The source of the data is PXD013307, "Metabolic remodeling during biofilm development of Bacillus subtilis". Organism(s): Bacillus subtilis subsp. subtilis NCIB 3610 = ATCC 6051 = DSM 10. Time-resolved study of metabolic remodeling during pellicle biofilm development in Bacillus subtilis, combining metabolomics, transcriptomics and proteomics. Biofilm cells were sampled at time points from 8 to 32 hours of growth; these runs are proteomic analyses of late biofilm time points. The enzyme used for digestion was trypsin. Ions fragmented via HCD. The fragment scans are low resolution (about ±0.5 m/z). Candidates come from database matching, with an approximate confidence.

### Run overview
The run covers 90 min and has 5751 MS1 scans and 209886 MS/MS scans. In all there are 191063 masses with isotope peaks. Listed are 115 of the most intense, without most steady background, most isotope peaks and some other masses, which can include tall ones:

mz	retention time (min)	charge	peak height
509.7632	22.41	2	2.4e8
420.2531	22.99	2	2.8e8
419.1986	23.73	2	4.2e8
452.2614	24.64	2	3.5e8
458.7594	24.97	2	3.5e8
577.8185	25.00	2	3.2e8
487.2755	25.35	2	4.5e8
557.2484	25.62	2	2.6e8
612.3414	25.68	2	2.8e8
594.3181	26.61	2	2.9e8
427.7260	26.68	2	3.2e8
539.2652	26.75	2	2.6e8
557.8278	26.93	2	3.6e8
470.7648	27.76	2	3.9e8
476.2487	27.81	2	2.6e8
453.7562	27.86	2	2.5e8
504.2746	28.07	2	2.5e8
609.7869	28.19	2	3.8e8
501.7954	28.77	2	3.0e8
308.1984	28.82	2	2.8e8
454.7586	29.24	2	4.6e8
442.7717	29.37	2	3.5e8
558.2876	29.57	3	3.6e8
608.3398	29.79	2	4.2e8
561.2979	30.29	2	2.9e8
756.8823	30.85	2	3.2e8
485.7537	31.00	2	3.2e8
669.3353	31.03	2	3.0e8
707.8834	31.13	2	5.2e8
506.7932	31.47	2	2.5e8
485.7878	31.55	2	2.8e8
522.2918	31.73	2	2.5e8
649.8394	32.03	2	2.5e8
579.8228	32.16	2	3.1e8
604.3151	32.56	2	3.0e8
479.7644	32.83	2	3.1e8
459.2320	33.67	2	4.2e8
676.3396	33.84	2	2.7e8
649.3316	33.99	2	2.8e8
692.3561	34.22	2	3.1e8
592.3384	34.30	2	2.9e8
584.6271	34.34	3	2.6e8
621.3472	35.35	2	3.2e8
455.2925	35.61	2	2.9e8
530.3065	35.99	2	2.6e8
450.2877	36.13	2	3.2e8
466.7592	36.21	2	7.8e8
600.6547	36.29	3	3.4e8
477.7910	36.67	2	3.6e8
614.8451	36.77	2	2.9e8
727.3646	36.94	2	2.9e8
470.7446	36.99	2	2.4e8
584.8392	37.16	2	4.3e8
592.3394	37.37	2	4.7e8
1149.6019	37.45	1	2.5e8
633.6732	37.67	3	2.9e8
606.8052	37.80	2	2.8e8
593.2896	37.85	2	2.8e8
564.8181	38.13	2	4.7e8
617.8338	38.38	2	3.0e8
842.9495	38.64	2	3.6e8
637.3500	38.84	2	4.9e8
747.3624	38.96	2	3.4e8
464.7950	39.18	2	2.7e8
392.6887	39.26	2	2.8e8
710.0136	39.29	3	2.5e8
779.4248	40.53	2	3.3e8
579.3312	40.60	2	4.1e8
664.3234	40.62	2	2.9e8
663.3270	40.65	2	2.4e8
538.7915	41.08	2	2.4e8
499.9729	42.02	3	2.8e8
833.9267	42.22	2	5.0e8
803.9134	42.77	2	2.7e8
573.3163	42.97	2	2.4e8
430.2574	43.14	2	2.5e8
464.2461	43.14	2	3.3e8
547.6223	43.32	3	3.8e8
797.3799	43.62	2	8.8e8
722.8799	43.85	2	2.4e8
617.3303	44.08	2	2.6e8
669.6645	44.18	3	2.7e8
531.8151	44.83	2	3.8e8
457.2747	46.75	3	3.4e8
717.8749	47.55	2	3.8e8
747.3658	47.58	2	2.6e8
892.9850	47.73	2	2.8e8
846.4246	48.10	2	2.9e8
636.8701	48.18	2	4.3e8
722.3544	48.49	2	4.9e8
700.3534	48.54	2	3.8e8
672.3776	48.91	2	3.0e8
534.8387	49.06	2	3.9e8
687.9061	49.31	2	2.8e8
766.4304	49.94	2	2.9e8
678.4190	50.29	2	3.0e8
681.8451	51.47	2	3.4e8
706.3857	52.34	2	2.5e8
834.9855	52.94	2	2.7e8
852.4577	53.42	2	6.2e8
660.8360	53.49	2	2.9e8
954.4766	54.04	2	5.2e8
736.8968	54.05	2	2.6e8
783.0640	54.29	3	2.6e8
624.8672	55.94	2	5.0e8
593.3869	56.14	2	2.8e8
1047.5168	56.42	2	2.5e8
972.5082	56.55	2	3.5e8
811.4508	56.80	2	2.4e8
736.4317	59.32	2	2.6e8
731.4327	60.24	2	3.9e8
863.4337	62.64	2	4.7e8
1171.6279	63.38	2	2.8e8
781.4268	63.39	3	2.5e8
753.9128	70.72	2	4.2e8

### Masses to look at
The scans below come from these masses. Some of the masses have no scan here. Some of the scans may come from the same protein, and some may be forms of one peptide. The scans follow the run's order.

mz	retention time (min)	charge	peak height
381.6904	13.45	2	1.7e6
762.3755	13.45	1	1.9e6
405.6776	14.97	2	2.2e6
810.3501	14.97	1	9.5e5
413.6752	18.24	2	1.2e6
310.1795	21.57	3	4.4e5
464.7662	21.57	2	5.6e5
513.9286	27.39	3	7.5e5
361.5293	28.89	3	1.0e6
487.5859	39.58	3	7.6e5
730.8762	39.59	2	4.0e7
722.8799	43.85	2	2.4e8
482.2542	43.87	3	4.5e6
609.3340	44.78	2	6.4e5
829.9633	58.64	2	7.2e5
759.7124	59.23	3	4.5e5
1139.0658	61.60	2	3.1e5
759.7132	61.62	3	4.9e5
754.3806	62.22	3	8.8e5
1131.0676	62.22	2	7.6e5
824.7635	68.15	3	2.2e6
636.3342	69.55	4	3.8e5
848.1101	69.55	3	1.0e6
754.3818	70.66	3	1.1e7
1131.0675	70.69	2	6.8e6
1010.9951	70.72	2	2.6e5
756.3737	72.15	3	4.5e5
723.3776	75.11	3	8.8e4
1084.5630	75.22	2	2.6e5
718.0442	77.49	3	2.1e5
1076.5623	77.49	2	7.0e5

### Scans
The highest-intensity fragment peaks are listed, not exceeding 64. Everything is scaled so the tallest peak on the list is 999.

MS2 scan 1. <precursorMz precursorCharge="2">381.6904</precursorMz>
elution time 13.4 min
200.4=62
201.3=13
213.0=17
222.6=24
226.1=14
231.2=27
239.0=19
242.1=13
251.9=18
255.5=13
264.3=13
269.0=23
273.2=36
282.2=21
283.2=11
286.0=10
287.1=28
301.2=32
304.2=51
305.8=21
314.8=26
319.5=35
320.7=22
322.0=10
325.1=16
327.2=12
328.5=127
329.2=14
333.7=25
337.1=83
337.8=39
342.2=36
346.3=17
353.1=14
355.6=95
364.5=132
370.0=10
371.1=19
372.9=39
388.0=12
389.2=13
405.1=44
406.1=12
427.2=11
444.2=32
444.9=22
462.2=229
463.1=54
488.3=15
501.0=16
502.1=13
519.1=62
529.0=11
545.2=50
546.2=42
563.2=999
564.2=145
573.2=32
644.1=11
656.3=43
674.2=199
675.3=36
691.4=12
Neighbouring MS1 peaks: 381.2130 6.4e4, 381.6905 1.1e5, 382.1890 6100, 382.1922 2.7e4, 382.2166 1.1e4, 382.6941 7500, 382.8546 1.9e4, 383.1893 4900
Marked peaks:
304.2,y2 +ER
405.1,y3 +T
462.2,y4 +G
563.2,y5 +T
301.2,b3 +AQT
287.1,y2-NH3
444.2,y4-H2O
545.2,y5-H2O
674.2,y6-NH3
337.1,y6-H2O 2+
406.1,y3 M+1
463.1,y4 M+1
564.2,y5 M+1
675.3,y6-NH3 M+1
Peptide call: AQTGTER
Reliability: 99%

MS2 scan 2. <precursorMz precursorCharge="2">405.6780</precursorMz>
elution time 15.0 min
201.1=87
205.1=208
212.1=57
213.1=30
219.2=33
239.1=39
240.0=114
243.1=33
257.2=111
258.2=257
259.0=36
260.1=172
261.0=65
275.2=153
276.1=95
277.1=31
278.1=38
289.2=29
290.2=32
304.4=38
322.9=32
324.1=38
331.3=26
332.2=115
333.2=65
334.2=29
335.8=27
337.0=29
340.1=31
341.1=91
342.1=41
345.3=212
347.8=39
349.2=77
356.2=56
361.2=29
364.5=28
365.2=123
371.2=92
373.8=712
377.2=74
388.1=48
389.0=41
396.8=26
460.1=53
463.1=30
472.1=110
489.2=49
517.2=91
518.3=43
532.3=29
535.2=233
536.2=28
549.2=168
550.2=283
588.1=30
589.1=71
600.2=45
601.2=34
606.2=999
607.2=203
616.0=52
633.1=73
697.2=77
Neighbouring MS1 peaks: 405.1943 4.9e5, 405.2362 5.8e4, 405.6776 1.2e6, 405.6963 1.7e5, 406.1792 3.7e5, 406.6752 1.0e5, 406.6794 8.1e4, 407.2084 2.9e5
Marked peaks:
275.2,y2 +QK
535.2,y4 +EM
606.2,y5 +A
205.1,b2 +GM[+15.9949]
276.1,b3 +A
257.2,y2-H2O
517.2,y4-H2O
258.2,y2-NH3 or b3-H2O
607.2,y5 M+1
Peptide call: GM[+15.9949]AEMQK
Reliability: 98%

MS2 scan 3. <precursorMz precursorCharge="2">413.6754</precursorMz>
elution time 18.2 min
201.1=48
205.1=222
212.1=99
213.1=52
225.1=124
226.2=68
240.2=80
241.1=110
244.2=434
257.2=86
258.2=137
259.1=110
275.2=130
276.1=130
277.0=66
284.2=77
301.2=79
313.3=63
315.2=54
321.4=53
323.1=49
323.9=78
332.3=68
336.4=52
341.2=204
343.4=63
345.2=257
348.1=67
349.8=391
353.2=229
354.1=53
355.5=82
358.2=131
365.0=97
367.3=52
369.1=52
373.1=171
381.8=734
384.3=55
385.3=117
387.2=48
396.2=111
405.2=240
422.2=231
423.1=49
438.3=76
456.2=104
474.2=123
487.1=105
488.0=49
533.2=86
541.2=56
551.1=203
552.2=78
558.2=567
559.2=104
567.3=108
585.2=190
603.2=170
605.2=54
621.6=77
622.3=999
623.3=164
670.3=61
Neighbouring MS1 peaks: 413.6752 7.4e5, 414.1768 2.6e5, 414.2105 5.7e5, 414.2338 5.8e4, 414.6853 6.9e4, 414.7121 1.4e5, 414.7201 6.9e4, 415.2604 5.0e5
Compared with scan 2, the neutral mass is about 15.99 Da heavier. Shared peaks include scan 2's b2, b3 and y2. Shifted by that mass: that scan's y4 to 551.1, y5 to 622.3.
Marked peaks:
275.2,y2 +QK
422.2,y3 +M[+15.9949]
551.1,y4 +E
622.3,y5 +A
385.3,y6 2+ +M[+15.9949]
205.1,b2 +GM[+15.9949]
276.1,b3 +A
533.2,y4-H2O
387.2,b4-H2O
258.2,y2-NH3 or b3-H2O
423.1,y3 M+1
623.3,y5 M+1
Peptide call: GM[+15.9949]AEM[+15.9949]QK
Reliability: 99%

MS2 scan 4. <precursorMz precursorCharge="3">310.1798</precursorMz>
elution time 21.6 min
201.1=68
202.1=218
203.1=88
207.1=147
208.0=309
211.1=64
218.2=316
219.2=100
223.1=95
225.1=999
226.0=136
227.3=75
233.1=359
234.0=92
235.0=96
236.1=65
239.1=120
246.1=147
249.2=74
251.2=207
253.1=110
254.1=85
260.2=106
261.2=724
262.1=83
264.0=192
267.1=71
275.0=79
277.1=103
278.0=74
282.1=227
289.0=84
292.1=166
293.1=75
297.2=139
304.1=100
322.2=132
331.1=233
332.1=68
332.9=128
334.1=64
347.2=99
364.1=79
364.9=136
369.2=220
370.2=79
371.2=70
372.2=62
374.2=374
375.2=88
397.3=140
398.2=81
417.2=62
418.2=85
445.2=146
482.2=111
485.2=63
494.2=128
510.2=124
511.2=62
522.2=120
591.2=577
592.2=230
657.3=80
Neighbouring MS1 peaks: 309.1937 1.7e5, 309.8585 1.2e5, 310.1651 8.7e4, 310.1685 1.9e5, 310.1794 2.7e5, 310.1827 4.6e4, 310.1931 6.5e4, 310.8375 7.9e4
Marked peaks:
331.1,y3 +LAK
494.2,y4 +Y
591.2,y5 +P
364.9,y6 2+ +H
218.2,y2 or b4 2+
592.2,y5 M+1
Peptide call: LSHPYLAK
Reliability: 90%

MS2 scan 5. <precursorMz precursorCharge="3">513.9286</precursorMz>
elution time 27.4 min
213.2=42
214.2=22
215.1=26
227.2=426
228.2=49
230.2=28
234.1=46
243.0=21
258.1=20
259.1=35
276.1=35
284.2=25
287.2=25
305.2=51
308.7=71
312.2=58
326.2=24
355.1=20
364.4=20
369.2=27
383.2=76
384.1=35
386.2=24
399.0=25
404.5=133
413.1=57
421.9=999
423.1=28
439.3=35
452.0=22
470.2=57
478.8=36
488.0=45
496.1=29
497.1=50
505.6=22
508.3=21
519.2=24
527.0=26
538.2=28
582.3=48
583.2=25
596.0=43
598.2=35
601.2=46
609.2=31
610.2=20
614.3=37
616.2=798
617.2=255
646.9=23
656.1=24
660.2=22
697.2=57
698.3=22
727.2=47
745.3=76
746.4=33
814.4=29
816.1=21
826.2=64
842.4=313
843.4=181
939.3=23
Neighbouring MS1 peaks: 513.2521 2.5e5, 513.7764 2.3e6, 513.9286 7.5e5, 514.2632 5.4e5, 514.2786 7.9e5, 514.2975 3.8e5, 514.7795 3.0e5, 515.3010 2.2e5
Marked peaks:
826.2,y6
939.3,y7 +L
230.2,b2 +TK
488.0,b4 +EE
601.2,b5 +I
404.5,y6-H2O 2+
421.9,y3 or b7 2+
Peptide call: TKEEILEDC[+57.0215]FKK
Reliability: 99%

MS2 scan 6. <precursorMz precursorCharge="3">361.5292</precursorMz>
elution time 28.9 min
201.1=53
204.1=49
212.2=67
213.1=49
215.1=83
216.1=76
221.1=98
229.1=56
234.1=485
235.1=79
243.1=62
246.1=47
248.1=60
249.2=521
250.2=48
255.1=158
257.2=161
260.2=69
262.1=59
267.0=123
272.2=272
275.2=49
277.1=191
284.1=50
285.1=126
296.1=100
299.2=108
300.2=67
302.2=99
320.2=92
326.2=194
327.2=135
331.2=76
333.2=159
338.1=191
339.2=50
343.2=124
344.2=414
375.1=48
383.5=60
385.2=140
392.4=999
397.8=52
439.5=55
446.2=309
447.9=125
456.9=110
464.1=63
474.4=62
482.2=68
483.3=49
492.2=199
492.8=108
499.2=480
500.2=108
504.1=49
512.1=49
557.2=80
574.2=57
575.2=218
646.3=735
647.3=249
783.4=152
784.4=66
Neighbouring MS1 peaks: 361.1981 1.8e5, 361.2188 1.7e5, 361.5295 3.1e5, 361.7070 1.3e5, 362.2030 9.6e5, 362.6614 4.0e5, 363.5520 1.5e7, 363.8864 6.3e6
Marked peaks:
385.2,y3 +LPR
499.2,y4 +N
646.3,y5 +F
783.4,y6 +H
392.4,y6 2+
456.9,y7 2+ +E
492.2,y8 2+ +A
255.1,y2-NH3
482.2,y4-NH3
272.2,y2 or a3
446.2,b8-H2O 2+ or b8-NH3 2+
500.2,y4 M+1
647.3,y5 M+1
784.4,y6 M+1
Peptide call: VAEHFNLPR
Reliability: 99%

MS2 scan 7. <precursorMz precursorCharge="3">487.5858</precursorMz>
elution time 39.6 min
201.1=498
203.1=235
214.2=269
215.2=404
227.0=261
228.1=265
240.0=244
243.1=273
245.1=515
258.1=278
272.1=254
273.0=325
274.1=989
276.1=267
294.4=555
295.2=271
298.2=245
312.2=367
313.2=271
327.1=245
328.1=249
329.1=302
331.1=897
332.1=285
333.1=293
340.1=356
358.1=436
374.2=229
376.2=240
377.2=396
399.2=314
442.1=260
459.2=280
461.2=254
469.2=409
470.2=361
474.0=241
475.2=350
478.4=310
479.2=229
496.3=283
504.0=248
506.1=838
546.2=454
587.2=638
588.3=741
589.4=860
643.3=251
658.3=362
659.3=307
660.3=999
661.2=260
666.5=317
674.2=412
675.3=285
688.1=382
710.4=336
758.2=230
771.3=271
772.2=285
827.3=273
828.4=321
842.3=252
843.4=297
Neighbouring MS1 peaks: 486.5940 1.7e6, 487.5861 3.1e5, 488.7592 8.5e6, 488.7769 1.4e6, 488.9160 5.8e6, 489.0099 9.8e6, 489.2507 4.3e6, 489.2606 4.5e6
Marked peaks:
475.2,y4
546.2,y5 +A
660.3,y6 +N
674.2,y12 2+
214.2,b3 +GGV
327.1,b4 +I
474.0,b5 +M[+15.9949]
589.4,b6 +D
688.1,b7 +V
658.3,b13 2+
328.1,y3-H2O
643.3,y6-NH3
661.2,y6 M+1
Peptide call: GGVIM[+15.9949]DVINAEQAK
Reliability: 99%

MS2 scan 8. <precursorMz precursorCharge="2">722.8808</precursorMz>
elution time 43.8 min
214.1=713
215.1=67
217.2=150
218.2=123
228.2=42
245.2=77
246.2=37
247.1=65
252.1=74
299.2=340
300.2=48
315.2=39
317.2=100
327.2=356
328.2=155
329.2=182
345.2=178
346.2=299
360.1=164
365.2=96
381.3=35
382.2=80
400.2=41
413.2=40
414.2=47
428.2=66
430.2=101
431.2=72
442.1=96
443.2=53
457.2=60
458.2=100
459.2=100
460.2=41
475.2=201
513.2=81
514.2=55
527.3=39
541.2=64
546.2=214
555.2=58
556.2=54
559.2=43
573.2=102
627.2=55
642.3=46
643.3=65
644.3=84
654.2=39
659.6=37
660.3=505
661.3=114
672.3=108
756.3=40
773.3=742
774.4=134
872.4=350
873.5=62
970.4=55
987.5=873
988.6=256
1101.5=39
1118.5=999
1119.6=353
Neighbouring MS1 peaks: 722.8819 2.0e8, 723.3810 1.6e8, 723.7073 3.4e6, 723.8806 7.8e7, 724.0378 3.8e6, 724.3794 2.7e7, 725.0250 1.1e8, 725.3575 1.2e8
Relative to scan 7, the neutral mass is about 15.99 Da lighter. Recurring here: that scan's b3, b4, y4, y5 and y6. Moved by the same mass: that scan's b5 to 458.2, b6 to 573.2, b7 to 672.3.
Marked peaks:
346.2,y3 +QAK
475.2,y4 +E
546.2,y5 +A
660.3,y6 +N
773.3,y7 +I
872.4,y8 +V
987.5,y9 +D
1118.5,y10 +M
214.1,b3 +GGV
327.2,b4 +I
458.2,b5 +M
573.2,b6 +D
672.3,b7 +V
329.2,y3-NH3
457.2,y4-H2O
642.3,y6-H2O
643.3,y6-NH3
756.3,y7-NH3
1101.5,y10-NH3
555.2,b6-H2O
654.2,b7-H2O
299.2,a4
430.2,a5
644.3,a7
661.3,y6 M+1
774.4,y7 M+1
873.5,y8 M+1
988.6,y9 M+1
1119.6,y10 M+1
Peptide call: GGVIMDVINAEQAK
Reliability: 99%

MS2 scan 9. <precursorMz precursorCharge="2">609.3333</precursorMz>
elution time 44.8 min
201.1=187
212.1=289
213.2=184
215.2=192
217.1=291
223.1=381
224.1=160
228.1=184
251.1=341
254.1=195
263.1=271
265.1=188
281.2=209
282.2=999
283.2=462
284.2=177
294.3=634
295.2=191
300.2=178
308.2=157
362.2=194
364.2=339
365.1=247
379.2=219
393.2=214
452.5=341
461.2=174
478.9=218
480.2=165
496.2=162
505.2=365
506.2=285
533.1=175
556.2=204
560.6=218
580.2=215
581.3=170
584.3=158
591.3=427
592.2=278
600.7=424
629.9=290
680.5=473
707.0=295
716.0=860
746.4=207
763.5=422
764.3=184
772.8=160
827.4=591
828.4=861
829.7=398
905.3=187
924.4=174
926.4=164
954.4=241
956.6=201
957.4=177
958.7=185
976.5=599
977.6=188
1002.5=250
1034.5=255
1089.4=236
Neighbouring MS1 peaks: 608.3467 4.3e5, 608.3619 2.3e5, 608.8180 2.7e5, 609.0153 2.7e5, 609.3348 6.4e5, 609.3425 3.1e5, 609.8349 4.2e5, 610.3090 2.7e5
Marked peaks:
294.3,y2 +FK
393.2,y3 +V
976.5,y8
1089.4,y9 +L
924.4,b8
600.7,p-H2O 2+
977.6,y8 M+1
Peptide call: KLSSDFFVFK
Reliability: 90%

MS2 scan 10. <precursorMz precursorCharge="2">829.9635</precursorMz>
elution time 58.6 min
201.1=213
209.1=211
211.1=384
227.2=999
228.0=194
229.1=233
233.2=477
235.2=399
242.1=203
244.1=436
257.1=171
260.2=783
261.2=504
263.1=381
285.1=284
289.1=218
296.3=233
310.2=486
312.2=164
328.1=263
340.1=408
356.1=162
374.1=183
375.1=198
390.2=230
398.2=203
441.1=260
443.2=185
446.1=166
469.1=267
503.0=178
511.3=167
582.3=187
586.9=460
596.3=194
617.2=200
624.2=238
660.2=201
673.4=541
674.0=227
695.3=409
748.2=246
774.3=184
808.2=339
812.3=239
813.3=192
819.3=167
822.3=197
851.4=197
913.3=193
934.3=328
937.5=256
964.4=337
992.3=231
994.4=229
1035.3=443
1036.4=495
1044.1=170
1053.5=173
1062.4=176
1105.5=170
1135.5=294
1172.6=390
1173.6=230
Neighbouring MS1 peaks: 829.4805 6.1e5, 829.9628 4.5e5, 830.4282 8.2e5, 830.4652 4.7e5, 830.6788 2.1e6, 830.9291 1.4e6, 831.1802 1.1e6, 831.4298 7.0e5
Marked peaks:
260.2,y2 +IK
375.1,y3 +D
446.1,y4 +A
851.4,y7 +FEE
964.4,y8 +L
1035.3,y9 +A
1172.6,y10 +H
586.9,y10 2+
660.2,y11 2+ +F
227.2,b2 +LL
340.1,b3 +L
624.2,b5 +FH
695.3,b6 +A
808.2,b7 +L
242.1,y2-H2O
209.1,b2-H2O
469.1,b4-H2O
937.5,b8-H2O
312.2,a3
596.3,a5
1173.6,y10 M+1
Peptide call: LLLFHALFEEADIK
Reliability: 99%

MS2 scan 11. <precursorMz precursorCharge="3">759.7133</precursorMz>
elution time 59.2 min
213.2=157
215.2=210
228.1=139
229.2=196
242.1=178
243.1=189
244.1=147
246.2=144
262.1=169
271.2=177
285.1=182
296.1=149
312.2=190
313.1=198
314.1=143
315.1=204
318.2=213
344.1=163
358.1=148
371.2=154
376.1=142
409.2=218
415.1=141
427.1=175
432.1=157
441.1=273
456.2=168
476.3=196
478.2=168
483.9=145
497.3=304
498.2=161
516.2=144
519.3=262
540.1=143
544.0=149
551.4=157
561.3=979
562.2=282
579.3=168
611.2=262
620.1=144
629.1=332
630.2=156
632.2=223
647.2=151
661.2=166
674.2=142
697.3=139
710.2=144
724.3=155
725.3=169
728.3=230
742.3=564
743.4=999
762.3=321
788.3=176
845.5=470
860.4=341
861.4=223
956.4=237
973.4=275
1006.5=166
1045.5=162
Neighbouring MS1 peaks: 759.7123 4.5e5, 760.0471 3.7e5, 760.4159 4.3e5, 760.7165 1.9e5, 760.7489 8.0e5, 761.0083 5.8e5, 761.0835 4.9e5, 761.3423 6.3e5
Marked peaks:
561.3,y5
860.4,y8 +VSI
1045.5,y10 +NA
318.2,b3 +MAD
415.1,b4 +P
516.2,b5 +T
629.1,b6 +I
728.3,b7 +V
743.4,y7-H2O
611.2,b6-H2O
674.2,y6 or b12 2+
562.2,y5 M+1
630.2,b6 M+1
861.4,y8 M+1
Peptide call: MADPTIVEEVM[+15.9949]NAVSIPVM[+15.9949]AK
Reliability: 90%

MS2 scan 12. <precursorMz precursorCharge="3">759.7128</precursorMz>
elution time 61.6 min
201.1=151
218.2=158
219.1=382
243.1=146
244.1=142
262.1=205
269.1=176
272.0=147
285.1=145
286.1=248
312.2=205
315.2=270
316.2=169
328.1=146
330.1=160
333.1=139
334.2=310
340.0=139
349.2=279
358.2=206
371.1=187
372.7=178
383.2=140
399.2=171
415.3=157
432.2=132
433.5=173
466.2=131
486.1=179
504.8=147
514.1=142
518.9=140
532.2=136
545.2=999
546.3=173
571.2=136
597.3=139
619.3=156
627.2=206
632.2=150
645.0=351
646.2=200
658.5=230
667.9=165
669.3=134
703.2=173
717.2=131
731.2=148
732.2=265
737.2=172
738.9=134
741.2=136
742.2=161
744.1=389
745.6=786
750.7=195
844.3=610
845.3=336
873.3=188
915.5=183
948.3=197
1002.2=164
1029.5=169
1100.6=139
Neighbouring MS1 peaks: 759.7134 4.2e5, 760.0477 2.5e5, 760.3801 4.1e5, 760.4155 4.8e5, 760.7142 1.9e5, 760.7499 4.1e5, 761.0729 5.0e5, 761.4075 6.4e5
Marked peaks:
218.2,y2 +AK
349.2,y3 +M
545.2,y5 +PV
658.5,y6 +I
745.6,y7 +S
844.3,y8 +V
1029.5,y10 +NA
703.2,y13 2+ +EVM[+15.9949]
219.1,b2 +M[+15.9949]A
334.2,b3 +D
532.2,b5 +PT
645.0,b6 +I
744.1,b7 +V
514.1,b5-H2O
627.2,b6-H2O
201.1,b2-H2O or y2-NH3
873.3,b8 or y16 2+
915.5,y9 or b17 2+
546.3,y5 M+1
845.3,y8 M+1
Peptide call: M[+15.9949]ADPTIVEEVM[+15.9949]NAVSIPVMAK
Reliability: 99%

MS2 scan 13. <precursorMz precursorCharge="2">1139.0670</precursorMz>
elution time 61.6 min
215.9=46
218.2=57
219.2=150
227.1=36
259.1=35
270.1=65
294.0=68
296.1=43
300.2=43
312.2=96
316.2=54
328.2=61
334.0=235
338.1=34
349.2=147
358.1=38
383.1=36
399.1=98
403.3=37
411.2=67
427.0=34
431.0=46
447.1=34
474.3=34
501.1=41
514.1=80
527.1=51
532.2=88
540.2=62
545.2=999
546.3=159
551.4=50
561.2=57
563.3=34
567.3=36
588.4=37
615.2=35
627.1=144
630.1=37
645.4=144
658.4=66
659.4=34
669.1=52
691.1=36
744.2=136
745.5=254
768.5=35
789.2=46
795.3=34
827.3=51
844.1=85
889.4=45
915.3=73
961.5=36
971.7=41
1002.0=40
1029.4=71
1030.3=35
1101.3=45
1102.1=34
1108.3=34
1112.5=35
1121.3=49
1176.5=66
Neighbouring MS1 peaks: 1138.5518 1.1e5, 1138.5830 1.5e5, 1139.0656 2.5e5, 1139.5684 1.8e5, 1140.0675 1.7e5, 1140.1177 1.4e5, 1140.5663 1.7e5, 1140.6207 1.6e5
The same neutral mass as scan 12, in a different charge state and at about the same time. Recurring here: scan 12's b6, b7, y2, y3, y5, y6, y7 and y10.
Marked peaks:
218.2,y2 +AK
349.2,y3 +M
545.2,y5 +PV
658.4,y6 +I
745.5,y7 +S
1029.4,y10 +NAV
1176.5,y11 +M[+15.9949]
219.2,b2 +M[+15.9949]A
334.0,b3 +D
532.2,b5 +PT
645.4,b6 +I
744.2,b7 +V
1101.3,b10 +EEV
514.1,b5-H2O
627.1,b6-H2O
546.3,y5 M+1
659.4,y6 M+1
1030.3,y10 M+1
1102.1,b10 M+1
Peptide call: M[+15.9949]ADPTIVEEVM[+15.9949]NAVSIPVMAK
Reliability: 99%

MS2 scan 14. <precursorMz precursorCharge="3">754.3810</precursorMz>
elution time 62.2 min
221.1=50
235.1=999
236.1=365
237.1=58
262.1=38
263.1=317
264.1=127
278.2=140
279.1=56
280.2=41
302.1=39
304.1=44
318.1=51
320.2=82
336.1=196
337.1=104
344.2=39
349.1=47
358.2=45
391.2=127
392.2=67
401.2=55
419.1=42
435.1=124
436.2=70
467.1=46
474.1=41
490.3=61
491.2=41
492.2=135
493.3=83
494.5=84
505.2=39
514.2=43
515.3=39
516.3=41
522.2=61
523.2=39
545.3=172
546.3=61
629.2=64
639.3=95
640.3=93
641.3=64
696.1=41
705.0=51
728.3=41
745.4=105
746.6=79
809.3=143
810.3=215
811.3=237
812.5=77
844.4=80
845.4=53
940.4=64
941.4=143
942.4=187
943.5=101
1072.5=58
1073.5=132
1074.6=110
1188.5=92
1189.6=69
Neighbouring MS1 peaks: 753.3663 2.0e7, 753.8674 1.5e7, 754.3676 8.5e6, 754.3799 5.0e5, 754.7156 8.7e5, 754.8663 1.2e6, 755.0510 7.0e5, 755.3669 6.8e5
Relative to scan 12, this peptide measures about 16.00 Da lighter. Shared peaks include scan 12's y3, y5, y7 and y8. Shifted by that mass: scan 12's b3 to 318.1, b5 to 516.3, b6 to 629.2, b7 to 728.3.
Marked peaks:
349.1,y3 +MAK
545.3,y5 +PV
745.4,y7 +SI
844.4,y8 +V
318.1,b3 +MAD
516.3,b5 +PT
629.2,b6 +I
728.3,b7 +V
546.3,y5 M+1
845.4,y8 M+1
Peptide call: MADPTIVEEVM[+15.9949]NAVSIPVMAK
Reliability: 90%

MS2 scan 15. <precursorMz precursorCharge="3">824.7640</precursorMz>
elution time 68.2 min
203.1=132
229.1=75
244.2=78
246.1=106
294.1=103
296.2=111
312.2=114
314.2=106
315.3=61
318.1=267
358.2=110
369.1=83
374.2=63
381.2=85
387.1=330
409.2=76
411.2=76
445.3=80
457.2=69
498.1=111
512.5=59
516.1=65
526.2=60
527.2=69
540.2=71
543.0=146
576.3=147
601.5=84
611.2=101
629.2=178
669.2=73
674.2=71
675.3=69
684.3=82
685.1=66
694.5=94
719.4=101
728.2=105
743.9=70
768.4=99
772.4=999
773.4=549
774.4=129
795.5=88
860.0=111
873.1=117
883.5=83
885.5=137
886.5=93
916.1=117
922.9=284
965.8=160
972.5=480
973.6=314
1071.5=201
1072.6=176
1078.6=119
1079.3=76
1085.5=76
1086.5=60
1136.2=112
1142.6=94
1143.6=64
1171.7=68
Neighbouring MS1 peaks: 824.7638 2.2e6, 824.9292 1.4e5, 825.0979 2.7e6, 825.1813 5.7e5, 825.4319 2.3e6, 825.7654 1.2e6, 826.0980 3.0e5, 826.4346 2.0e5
Compared with scan 11, the neutral mass is about 195.15 Da heavier. Shared peaks include scan 11's b3, b5, b6 and b7.
Marked peaks:
246.1,y2 +AR
374.2,y3 +K
445.3,y4 +A
576.3,y5 +M
772.4,y7 +PV
885.5,y8 +I
972.5,y9 +S
1071.5,y10 +V
1142.6,y11 +A
694.5,y13 2+ +MN
743.9,y14 2+ +V
873.1,y16 2+ +EE
922.9,y17 2+ +V
1078.6,y20 2+ +PTI
203.1,b2 +MA
318.1,b3 +D
516.1,b5 +PT
629.2,b6 +I
728.2,b7 +V
1085.5,b10 +EEV
229.1,y2-NH3
498.1,b5-H2O
611.2,b6-H2O
387.1,a4 or y7 2+
773.4,y7 M+1
886.5,y8 M+1
973.6,y9 M+1
1086.5,b10 M+1
1143.6,y11 M+1
Peptide call: MADPTIVEEVMNAVSIPVMAKAR
Reliability: 99%

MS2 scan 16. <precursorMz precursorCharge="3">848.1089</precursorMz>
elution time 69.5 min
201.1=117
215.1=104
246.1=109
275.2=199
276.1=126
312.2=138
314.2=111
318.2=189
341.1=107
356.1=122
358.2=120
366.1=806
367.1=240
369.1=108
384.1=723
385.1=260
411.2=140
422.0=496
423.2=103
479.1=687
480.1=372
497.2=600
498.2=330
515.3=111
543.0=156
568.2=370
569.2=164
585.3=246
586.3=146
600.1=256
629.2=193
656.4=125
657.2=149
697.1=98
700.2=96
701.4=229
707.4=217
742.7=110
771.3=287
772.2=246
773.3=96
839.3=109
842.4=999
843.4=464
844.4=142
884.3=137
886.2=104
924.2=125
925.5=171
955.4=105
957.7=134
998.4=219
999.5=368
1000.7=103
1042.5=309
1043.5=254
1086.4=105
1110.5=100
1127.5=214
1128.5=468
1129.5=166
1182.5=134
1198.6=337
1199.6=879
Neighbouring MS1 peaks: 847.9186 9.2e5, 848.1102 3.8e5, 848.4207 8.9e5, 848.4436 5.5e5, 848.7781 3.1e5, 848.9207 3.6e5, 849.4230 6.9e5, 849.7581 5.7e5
Marked peaks:
246.1,y2 +AR
515.3,y4 +AK[+70.0419]
842.4,y7 +PVM
422.0,y7 2+
1042.5,y9 +SI
957.7,y17 2+
318.2,b3 +MAD
629.2,b6 +PTI
701.4,b13 2+
497.2,y4-H2O
839.3,b8-H2O
1043.5,y9 M+1
Peptide call: MADPTIVEEVMNAVSIPVMAK[+70.0419]AR
Reliability: 35%

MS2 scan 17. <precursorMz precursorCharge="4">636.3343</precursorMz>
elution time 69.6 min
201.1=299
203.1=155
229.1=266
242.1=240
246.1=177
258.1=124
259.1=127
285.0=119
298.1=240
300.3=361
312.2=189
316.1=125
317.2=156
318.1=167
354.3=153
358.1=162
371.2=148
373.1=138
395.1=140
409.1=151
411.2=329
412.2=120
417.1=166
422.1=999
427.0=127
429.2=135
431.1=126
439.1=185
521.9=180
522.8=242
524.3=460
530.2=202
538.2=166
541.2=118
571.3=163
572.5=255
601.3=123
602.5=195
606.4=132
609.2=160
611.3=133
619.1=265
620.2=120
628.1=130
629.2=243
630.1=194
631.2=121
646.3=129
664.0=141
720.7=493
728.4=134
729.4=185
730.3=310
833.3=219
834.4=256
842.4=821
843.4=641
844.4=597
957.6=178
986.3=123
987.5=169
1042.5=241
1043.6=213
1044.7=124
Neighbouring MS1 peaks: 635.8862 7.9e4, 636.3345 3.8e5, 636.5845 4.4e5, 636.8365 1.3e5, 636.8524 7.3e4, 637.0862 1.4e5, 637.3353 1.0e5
Marked peaks: nothing assigned
Peptide call: no reliable match

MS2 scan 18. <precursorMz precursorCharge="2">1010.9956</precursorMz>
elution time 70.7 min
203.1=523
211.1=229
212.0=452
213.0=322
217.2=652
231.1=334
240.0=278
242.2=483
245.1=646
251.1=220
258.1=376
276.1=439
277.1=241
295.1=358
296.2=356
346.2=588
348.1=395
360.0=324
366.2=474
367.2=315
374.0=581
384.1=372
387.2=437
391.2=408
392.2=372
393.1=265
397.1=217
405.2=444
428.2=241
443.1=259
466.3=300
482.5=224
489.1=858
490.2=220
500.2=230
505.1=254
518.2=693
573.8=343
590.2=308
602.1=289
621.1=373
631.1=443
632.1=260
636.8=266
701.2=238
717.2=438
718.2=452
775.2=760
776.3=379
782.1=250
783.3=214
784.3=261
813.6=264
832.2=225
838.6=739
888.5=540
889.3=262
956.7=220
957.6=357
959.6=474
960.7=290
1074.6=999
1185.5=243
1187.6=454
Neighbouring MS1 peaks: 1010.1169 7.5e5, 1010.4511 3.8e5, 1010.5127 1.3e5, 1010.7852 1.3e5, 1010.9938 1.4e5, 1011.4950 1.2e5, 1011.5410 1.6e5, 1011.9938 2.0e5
Marked peaks:
276.1,y2 +EK
405.2,y3 +E
518.2,y4 +L
631.1,y5 +I
718.2,y6 +S
775.2,y7 +G
888.5,y8 +L
959.6,y9 +A
1074.6,y10 +D
1187.6,y11 +L
838.6,y15 2+
231.1,b2 +VM
346.2,b3 +D
443.1,b4 +P
590.2,b5 +F
500.2,y4-H2O
701.2,b6-H2O
203.1,a2
776.3,y7 M+1
889.3,y8 M+1
960.7,y9 M+1
Peptide call: VMDPFEDLDALGSILEEK
Reliability: 99%

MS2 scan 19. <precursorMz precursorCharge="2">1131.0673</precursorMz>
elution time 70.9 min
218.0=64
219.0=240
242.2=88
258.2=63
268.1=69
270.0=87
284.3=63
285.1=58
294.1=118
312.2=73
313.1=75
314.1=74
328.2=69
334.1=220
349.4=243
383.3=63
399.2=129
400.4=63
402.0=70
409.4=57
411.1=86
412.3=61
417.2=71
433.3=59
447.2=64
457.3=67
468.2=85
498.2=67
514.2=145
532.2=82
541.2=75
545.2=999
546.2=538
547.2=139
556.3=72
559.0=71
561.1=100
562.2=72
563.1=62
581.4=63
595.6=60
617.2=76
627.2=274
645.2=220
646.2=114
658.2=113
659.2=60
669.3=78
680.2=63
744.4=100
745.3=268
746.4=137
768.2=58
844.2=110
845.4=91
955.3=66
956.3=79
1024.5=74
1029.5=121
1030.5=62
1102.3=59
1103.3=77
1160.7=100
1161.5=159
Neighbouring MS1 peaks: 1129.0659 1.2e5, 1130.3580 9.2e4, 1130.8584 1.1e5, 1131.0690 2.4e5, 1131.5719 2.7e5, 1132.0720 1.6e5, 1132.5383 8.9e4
The same neutral mass as scan 14, in a different charge state, but 9 min later. A modification may sit on another residue here, which would move the fragments between the two sites. The peaks in common include scan 14's y3, y5, y7 and y8.
Marked peaks:
218.0,y2 +AK
349.4,y3 +M
545.2,y5 +PV
658.2,y6 +I
745.3,y7 +S
844.2,y8 +V
1029.5,y10 +NA
1160.7,y11 +M
219.0,b2 +M[+15.9949]A
334.1,b3 +D
532.2,b5 +PT
645.2,b6 +I
744.4,b7 +V
514.2,b5-H2O
627.2,b6-H2O
617.2,a6
646.2,b6 M+1
659.2,y6 M+1
746.4,y7 M+1
1030.5,y10 M+1
Peptide call: M[+15.9949]ADPTIVEEVMNAVSIPVMAK
Reliability: 99%

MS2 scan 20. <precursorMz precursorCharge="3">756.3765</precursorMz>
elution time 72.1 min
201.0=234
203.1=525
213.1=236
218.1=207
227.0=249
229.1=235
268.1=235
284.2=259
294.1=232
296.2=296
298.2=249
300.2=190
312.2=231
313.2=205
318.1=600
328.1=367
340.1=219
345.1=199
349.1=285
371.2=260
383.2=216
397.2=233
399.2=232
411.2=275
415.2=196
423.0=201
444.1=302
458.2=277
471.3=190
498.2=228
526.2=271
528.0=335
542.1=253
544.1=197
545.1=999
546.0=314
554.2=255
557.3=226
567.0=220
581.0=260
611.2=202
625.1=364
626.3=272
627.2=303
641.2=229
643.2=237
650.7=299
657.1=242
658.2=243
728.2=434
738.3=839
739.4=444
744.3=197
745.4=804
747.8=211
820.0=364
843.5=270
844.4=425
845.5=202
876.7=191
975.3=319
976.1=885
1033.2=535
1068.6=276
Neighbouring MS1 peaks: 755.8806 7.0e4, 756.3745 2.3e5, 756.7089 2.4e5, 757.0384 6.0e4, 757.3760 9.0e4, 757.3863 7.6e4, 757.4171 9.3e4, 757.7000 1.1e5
Relative to scan 14, the neutral mass is about 5.99 Da heavier. Recurring here: scan 14's b3, b7, y3, y5, y7 and y8.
Marked peaks:
218.1,y2 +AK
349.1,y3 +M
545.1,y5 +PV
658.2,y6 +I
745.4,y7 +S
844.4,y8 +V
581.0,y11 2+ +MNA
820.0,y15 2+
876.7,y16 2+ +I
975.3,y18 2+ +PT
1033.2,y19 2+ +D
1068.6,y20 2+ +A
203.1,b2 +MA
318.1,b3 +D
415.2,b4 +P
728.2,b7 +TIV
554.2,b10 2+ +E[+21.9819]EV
397.2,b4-H2O
498.2,b5-H2O
546.0,y5 M+1
845.5,y8 M+1
Peptide call: MADPTIVEEVMNAVSIPVMAK, carrying a sodium ion in place of a proton (+21.982 Da) at an undetermined site
Reliability: 90%

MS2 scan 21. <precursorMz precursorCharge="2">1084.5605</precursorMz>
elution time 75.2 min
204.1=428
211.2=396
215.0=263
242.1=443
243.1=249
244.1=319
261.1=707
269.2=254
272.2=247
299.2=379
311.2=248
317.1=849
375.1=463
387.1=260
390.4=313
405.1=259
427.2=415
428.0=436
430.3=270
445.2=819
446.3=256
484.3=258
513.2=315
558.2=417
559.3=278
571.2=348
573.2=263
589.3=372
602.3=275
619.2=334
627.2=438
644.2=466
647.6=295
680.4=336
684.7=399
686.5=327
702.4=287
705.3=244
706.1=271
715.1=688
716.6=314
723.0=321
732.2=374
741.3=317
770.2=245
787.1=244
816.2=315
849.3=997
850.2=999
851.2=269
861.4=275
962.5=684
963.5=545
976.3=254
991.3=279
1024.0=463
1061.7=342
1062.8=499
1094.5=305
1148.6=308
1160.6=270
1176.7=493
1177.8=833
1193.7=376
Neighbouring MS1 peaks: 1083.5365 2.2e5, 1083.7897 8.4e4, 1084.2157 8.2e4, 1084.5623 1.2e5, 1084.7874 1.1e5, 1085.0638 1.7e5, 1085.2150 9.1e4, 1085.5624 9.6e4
Marked peaks:
204.1,y2 +GK
317.1,y3 +L
445.2,y4 +Q
558.2,y5 +I
705.3,y6 +F
962.5,y9 +IGS
1061.7,y10 +V
1176.7,y11 +D
261.1,b2 +LM[+15.9949]
375.1,b3 +N
732.2,b7
427.2,y4-H2O
644.2,b6-NH3
861.4,b8-H2O
446.3,y4 M+1
Peptide call: LM[+15.9949]NGNDAFLDVIGSFIQLGK
Reliability: 99%

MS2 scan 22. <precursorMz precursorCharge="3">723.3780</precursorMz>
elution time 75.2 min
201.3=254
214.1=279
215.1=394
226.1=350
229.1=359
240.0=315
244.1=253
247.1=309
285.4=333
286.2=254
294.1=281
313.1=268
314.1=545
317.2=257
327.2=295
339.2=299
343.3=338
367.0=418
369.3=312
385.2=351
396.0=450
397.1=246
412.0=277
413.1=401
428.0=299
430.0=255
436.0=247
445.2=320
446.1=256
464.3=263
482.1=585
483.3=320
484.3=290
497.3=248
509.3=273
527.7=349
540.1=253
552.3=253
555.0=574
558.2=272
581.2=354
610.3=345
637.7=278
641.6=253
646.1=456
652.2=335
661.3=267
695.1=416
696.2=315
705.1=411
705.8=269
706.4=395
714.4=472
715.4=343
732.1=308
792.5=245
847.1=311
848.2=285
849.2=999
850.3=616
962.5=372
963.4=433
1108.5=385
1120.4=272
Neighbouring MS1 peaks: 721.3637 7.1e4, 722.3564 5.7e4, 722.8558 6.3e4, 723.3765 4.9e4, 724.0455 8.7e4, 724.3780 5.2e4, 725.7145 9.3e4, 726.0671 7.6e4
Same neutral mass as scan 21, at another charge and at about the same time. Recurring here: that scan's y3, y4, y5, y6 and y9.
Marked peaks:
317.2,y3 +LGK
445.2,y4 +Q
558.2,y5 +I
705.1,y6 +F
792.5,y7 +S
849.2,y8 +G
962.5,y9 +I
661.3,b6
428.0,y4-NH3
540.1,y5-H2O
732.1,b7 or b14 2+
850.3,y8 M+1
Peptide call: LM[+15.9949]NGNDAFLDVIGSFIQLGK
Reliability: 90%

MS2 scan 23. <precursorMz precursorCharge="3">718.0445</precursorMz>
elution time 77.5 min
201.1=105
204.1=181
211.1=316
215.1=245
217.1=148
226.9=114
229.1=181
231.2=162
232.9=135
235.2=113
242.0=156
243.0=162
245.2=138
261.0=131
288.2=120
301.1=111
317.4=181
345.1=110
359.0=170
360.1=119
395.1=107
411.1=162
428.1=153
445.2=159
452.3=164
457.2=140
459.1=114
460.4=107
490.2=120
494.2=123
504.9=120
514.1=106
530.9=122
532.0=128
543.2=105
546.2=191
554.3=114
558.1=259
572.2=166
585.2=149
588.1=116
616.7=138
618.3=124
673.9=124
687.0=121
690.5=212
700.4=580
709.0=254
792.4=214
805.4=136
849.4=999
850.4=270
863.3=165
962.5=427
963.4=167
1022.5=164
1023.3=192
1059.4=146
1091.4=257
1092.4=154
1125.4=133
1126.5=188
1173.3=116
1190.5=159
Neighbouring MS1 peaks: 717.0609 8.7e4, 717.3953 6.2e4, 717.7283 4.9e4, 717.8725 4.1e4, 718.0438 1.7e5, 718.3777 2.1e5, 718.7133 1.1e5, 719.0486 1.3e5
Against scan 21, this peptide measures about 15.99 Da lighter. Recurring here: that scan's y2, y4 and y9. Shifted by that mass: scan 21's b2 to 245.2, b3 to 359.0.
Marked peaks:
204.1,y2 +GK
445.2,y4 +QL
792.4,y7 +SFI
849.4,y8 +G
962.5,y9 +I
245.2,b2 +LM
359.0,b3 +N
863.3,b8
1091.4,b10 +LD
546.2,b10 2+
1190.5,b11 +V
217.1,a2
850.4,y8 M+1
963.4,y9 M+1
1092.4,b10 M+1
Peptide call: LMNGNDAFLDVIGSFIQLGK
Reliability: 99%

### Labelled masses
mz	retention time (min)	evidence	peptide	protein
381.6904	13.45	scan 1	AQTGTER	pdxS
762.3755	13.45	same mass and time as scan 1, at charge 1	AQTGTER	pdxS
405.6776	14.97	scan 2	GM[+15.9949]AEMQK	pdxS
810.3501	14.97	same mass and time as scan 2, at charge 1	GM[+15.9949]AEMQK	pdxS
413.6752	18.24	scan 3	GM[+15.9949]AEM[+15.9949]QK	pdxS
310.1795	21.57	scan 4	LSHPYLAK	hepS
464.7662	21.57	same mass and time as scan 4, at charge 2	LSHPYLAK	hepS
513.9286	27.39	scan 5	TKEEILEDC[+57.0215]FKK	hepS
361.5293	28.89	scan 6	VAEHFNLPR	hepS
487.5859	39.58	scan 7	GGVIM[+15.9949]DVINAEQAK	pdxS
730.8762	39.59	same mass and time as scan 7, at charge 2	GGVIM[+15.9949]DVINAEQAK	pdxS
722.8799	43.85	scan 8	GGVIMDVINAEQAK	pdxS
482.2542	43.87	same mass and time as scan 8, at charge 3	GGVIMDVINAEQAK	pdxS
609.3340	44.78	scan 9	KLSSDFFVFK	hepS
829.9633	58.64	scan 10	LLLFHALFEEADIK	hepS
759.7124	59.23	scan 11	MADPTIVEEVM[+15.9949]NAVSIPVM[+15.9949]AK	pdxS
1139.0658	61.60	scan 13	M[+15.9949]ADPTIVEEVM[+15.9949]NAVSIPVMAK	pdxS
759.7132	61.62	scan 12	M[+15.9949]ADPTIVEEVM[+15.9949]NAVSIPVMAK	pdxS
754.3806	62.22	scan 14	MADPTIVEEVM[+15.9949]NAVSIPVMAK	pdxS
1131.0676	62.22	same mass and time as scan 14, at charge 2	MADPTIVEEVM[+15.9949]NAVSIPVMAK	pdxS
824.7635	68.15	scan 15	MADPTIVEEVMNAVSIPVMAKAR	pdxS
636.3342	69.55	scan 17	no label	-
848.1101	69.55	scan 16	MADPTIVEEVMNAVSIPVMAK[+70.0419]AR (only a guess)	pdxS, if the peptide is right
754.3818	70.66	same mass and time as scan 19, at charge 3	M[+15.9949]ADPTIVEEVMNAVSIPVMAK	pdxS
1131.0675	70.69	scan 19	M[+15.9949]ADPTIVEEVMNAVSIPVMAK	pdxS
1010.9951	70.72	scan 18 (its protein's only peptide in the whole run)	VMDPFEDLDALGSILEEK	deoR (rests on one peptide)
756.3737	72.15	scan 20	MADPTIVEEVMNAVSIPVMAK plus a sodium ion in place of a proton (+21.982 Da), site not determined	pdxS
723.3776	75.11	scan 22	LM[+15.9949]NGNDAFLDVIGSFIQLGK	hepS
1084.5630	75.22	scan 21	LM[+15.9949]NGNDAFLDVIGSFIQLGK	hepS
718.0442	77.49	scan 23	LMNGNDAFLDVIGSFIQLGK	hepS
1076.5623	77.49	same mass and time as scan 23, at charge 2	LMNGNDAFLDVIGSFIQLGK	hepS

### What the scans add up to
- Scans 1, 2, 3, 7, 8, 11, 12, 13, 14, 15, 19 and 20: 5 peptides of Pyridoxal 5'-phosphate synthase subunit PdxS (pdxS, P37527). These scans cover residues 2-8, 12-32 and 61-83 of its 294 residues. Scan 16 may belong here too.
- Scans 4, 5, 6, 9, 10, 21, 22 and 23: 6 peptides of Heptaprenyl diphosphate synthase component 1 (hepS, P31112). These scans cover residues 19-26, 38-51, 159-167, 170-179 and 181-212 of its 251 residues.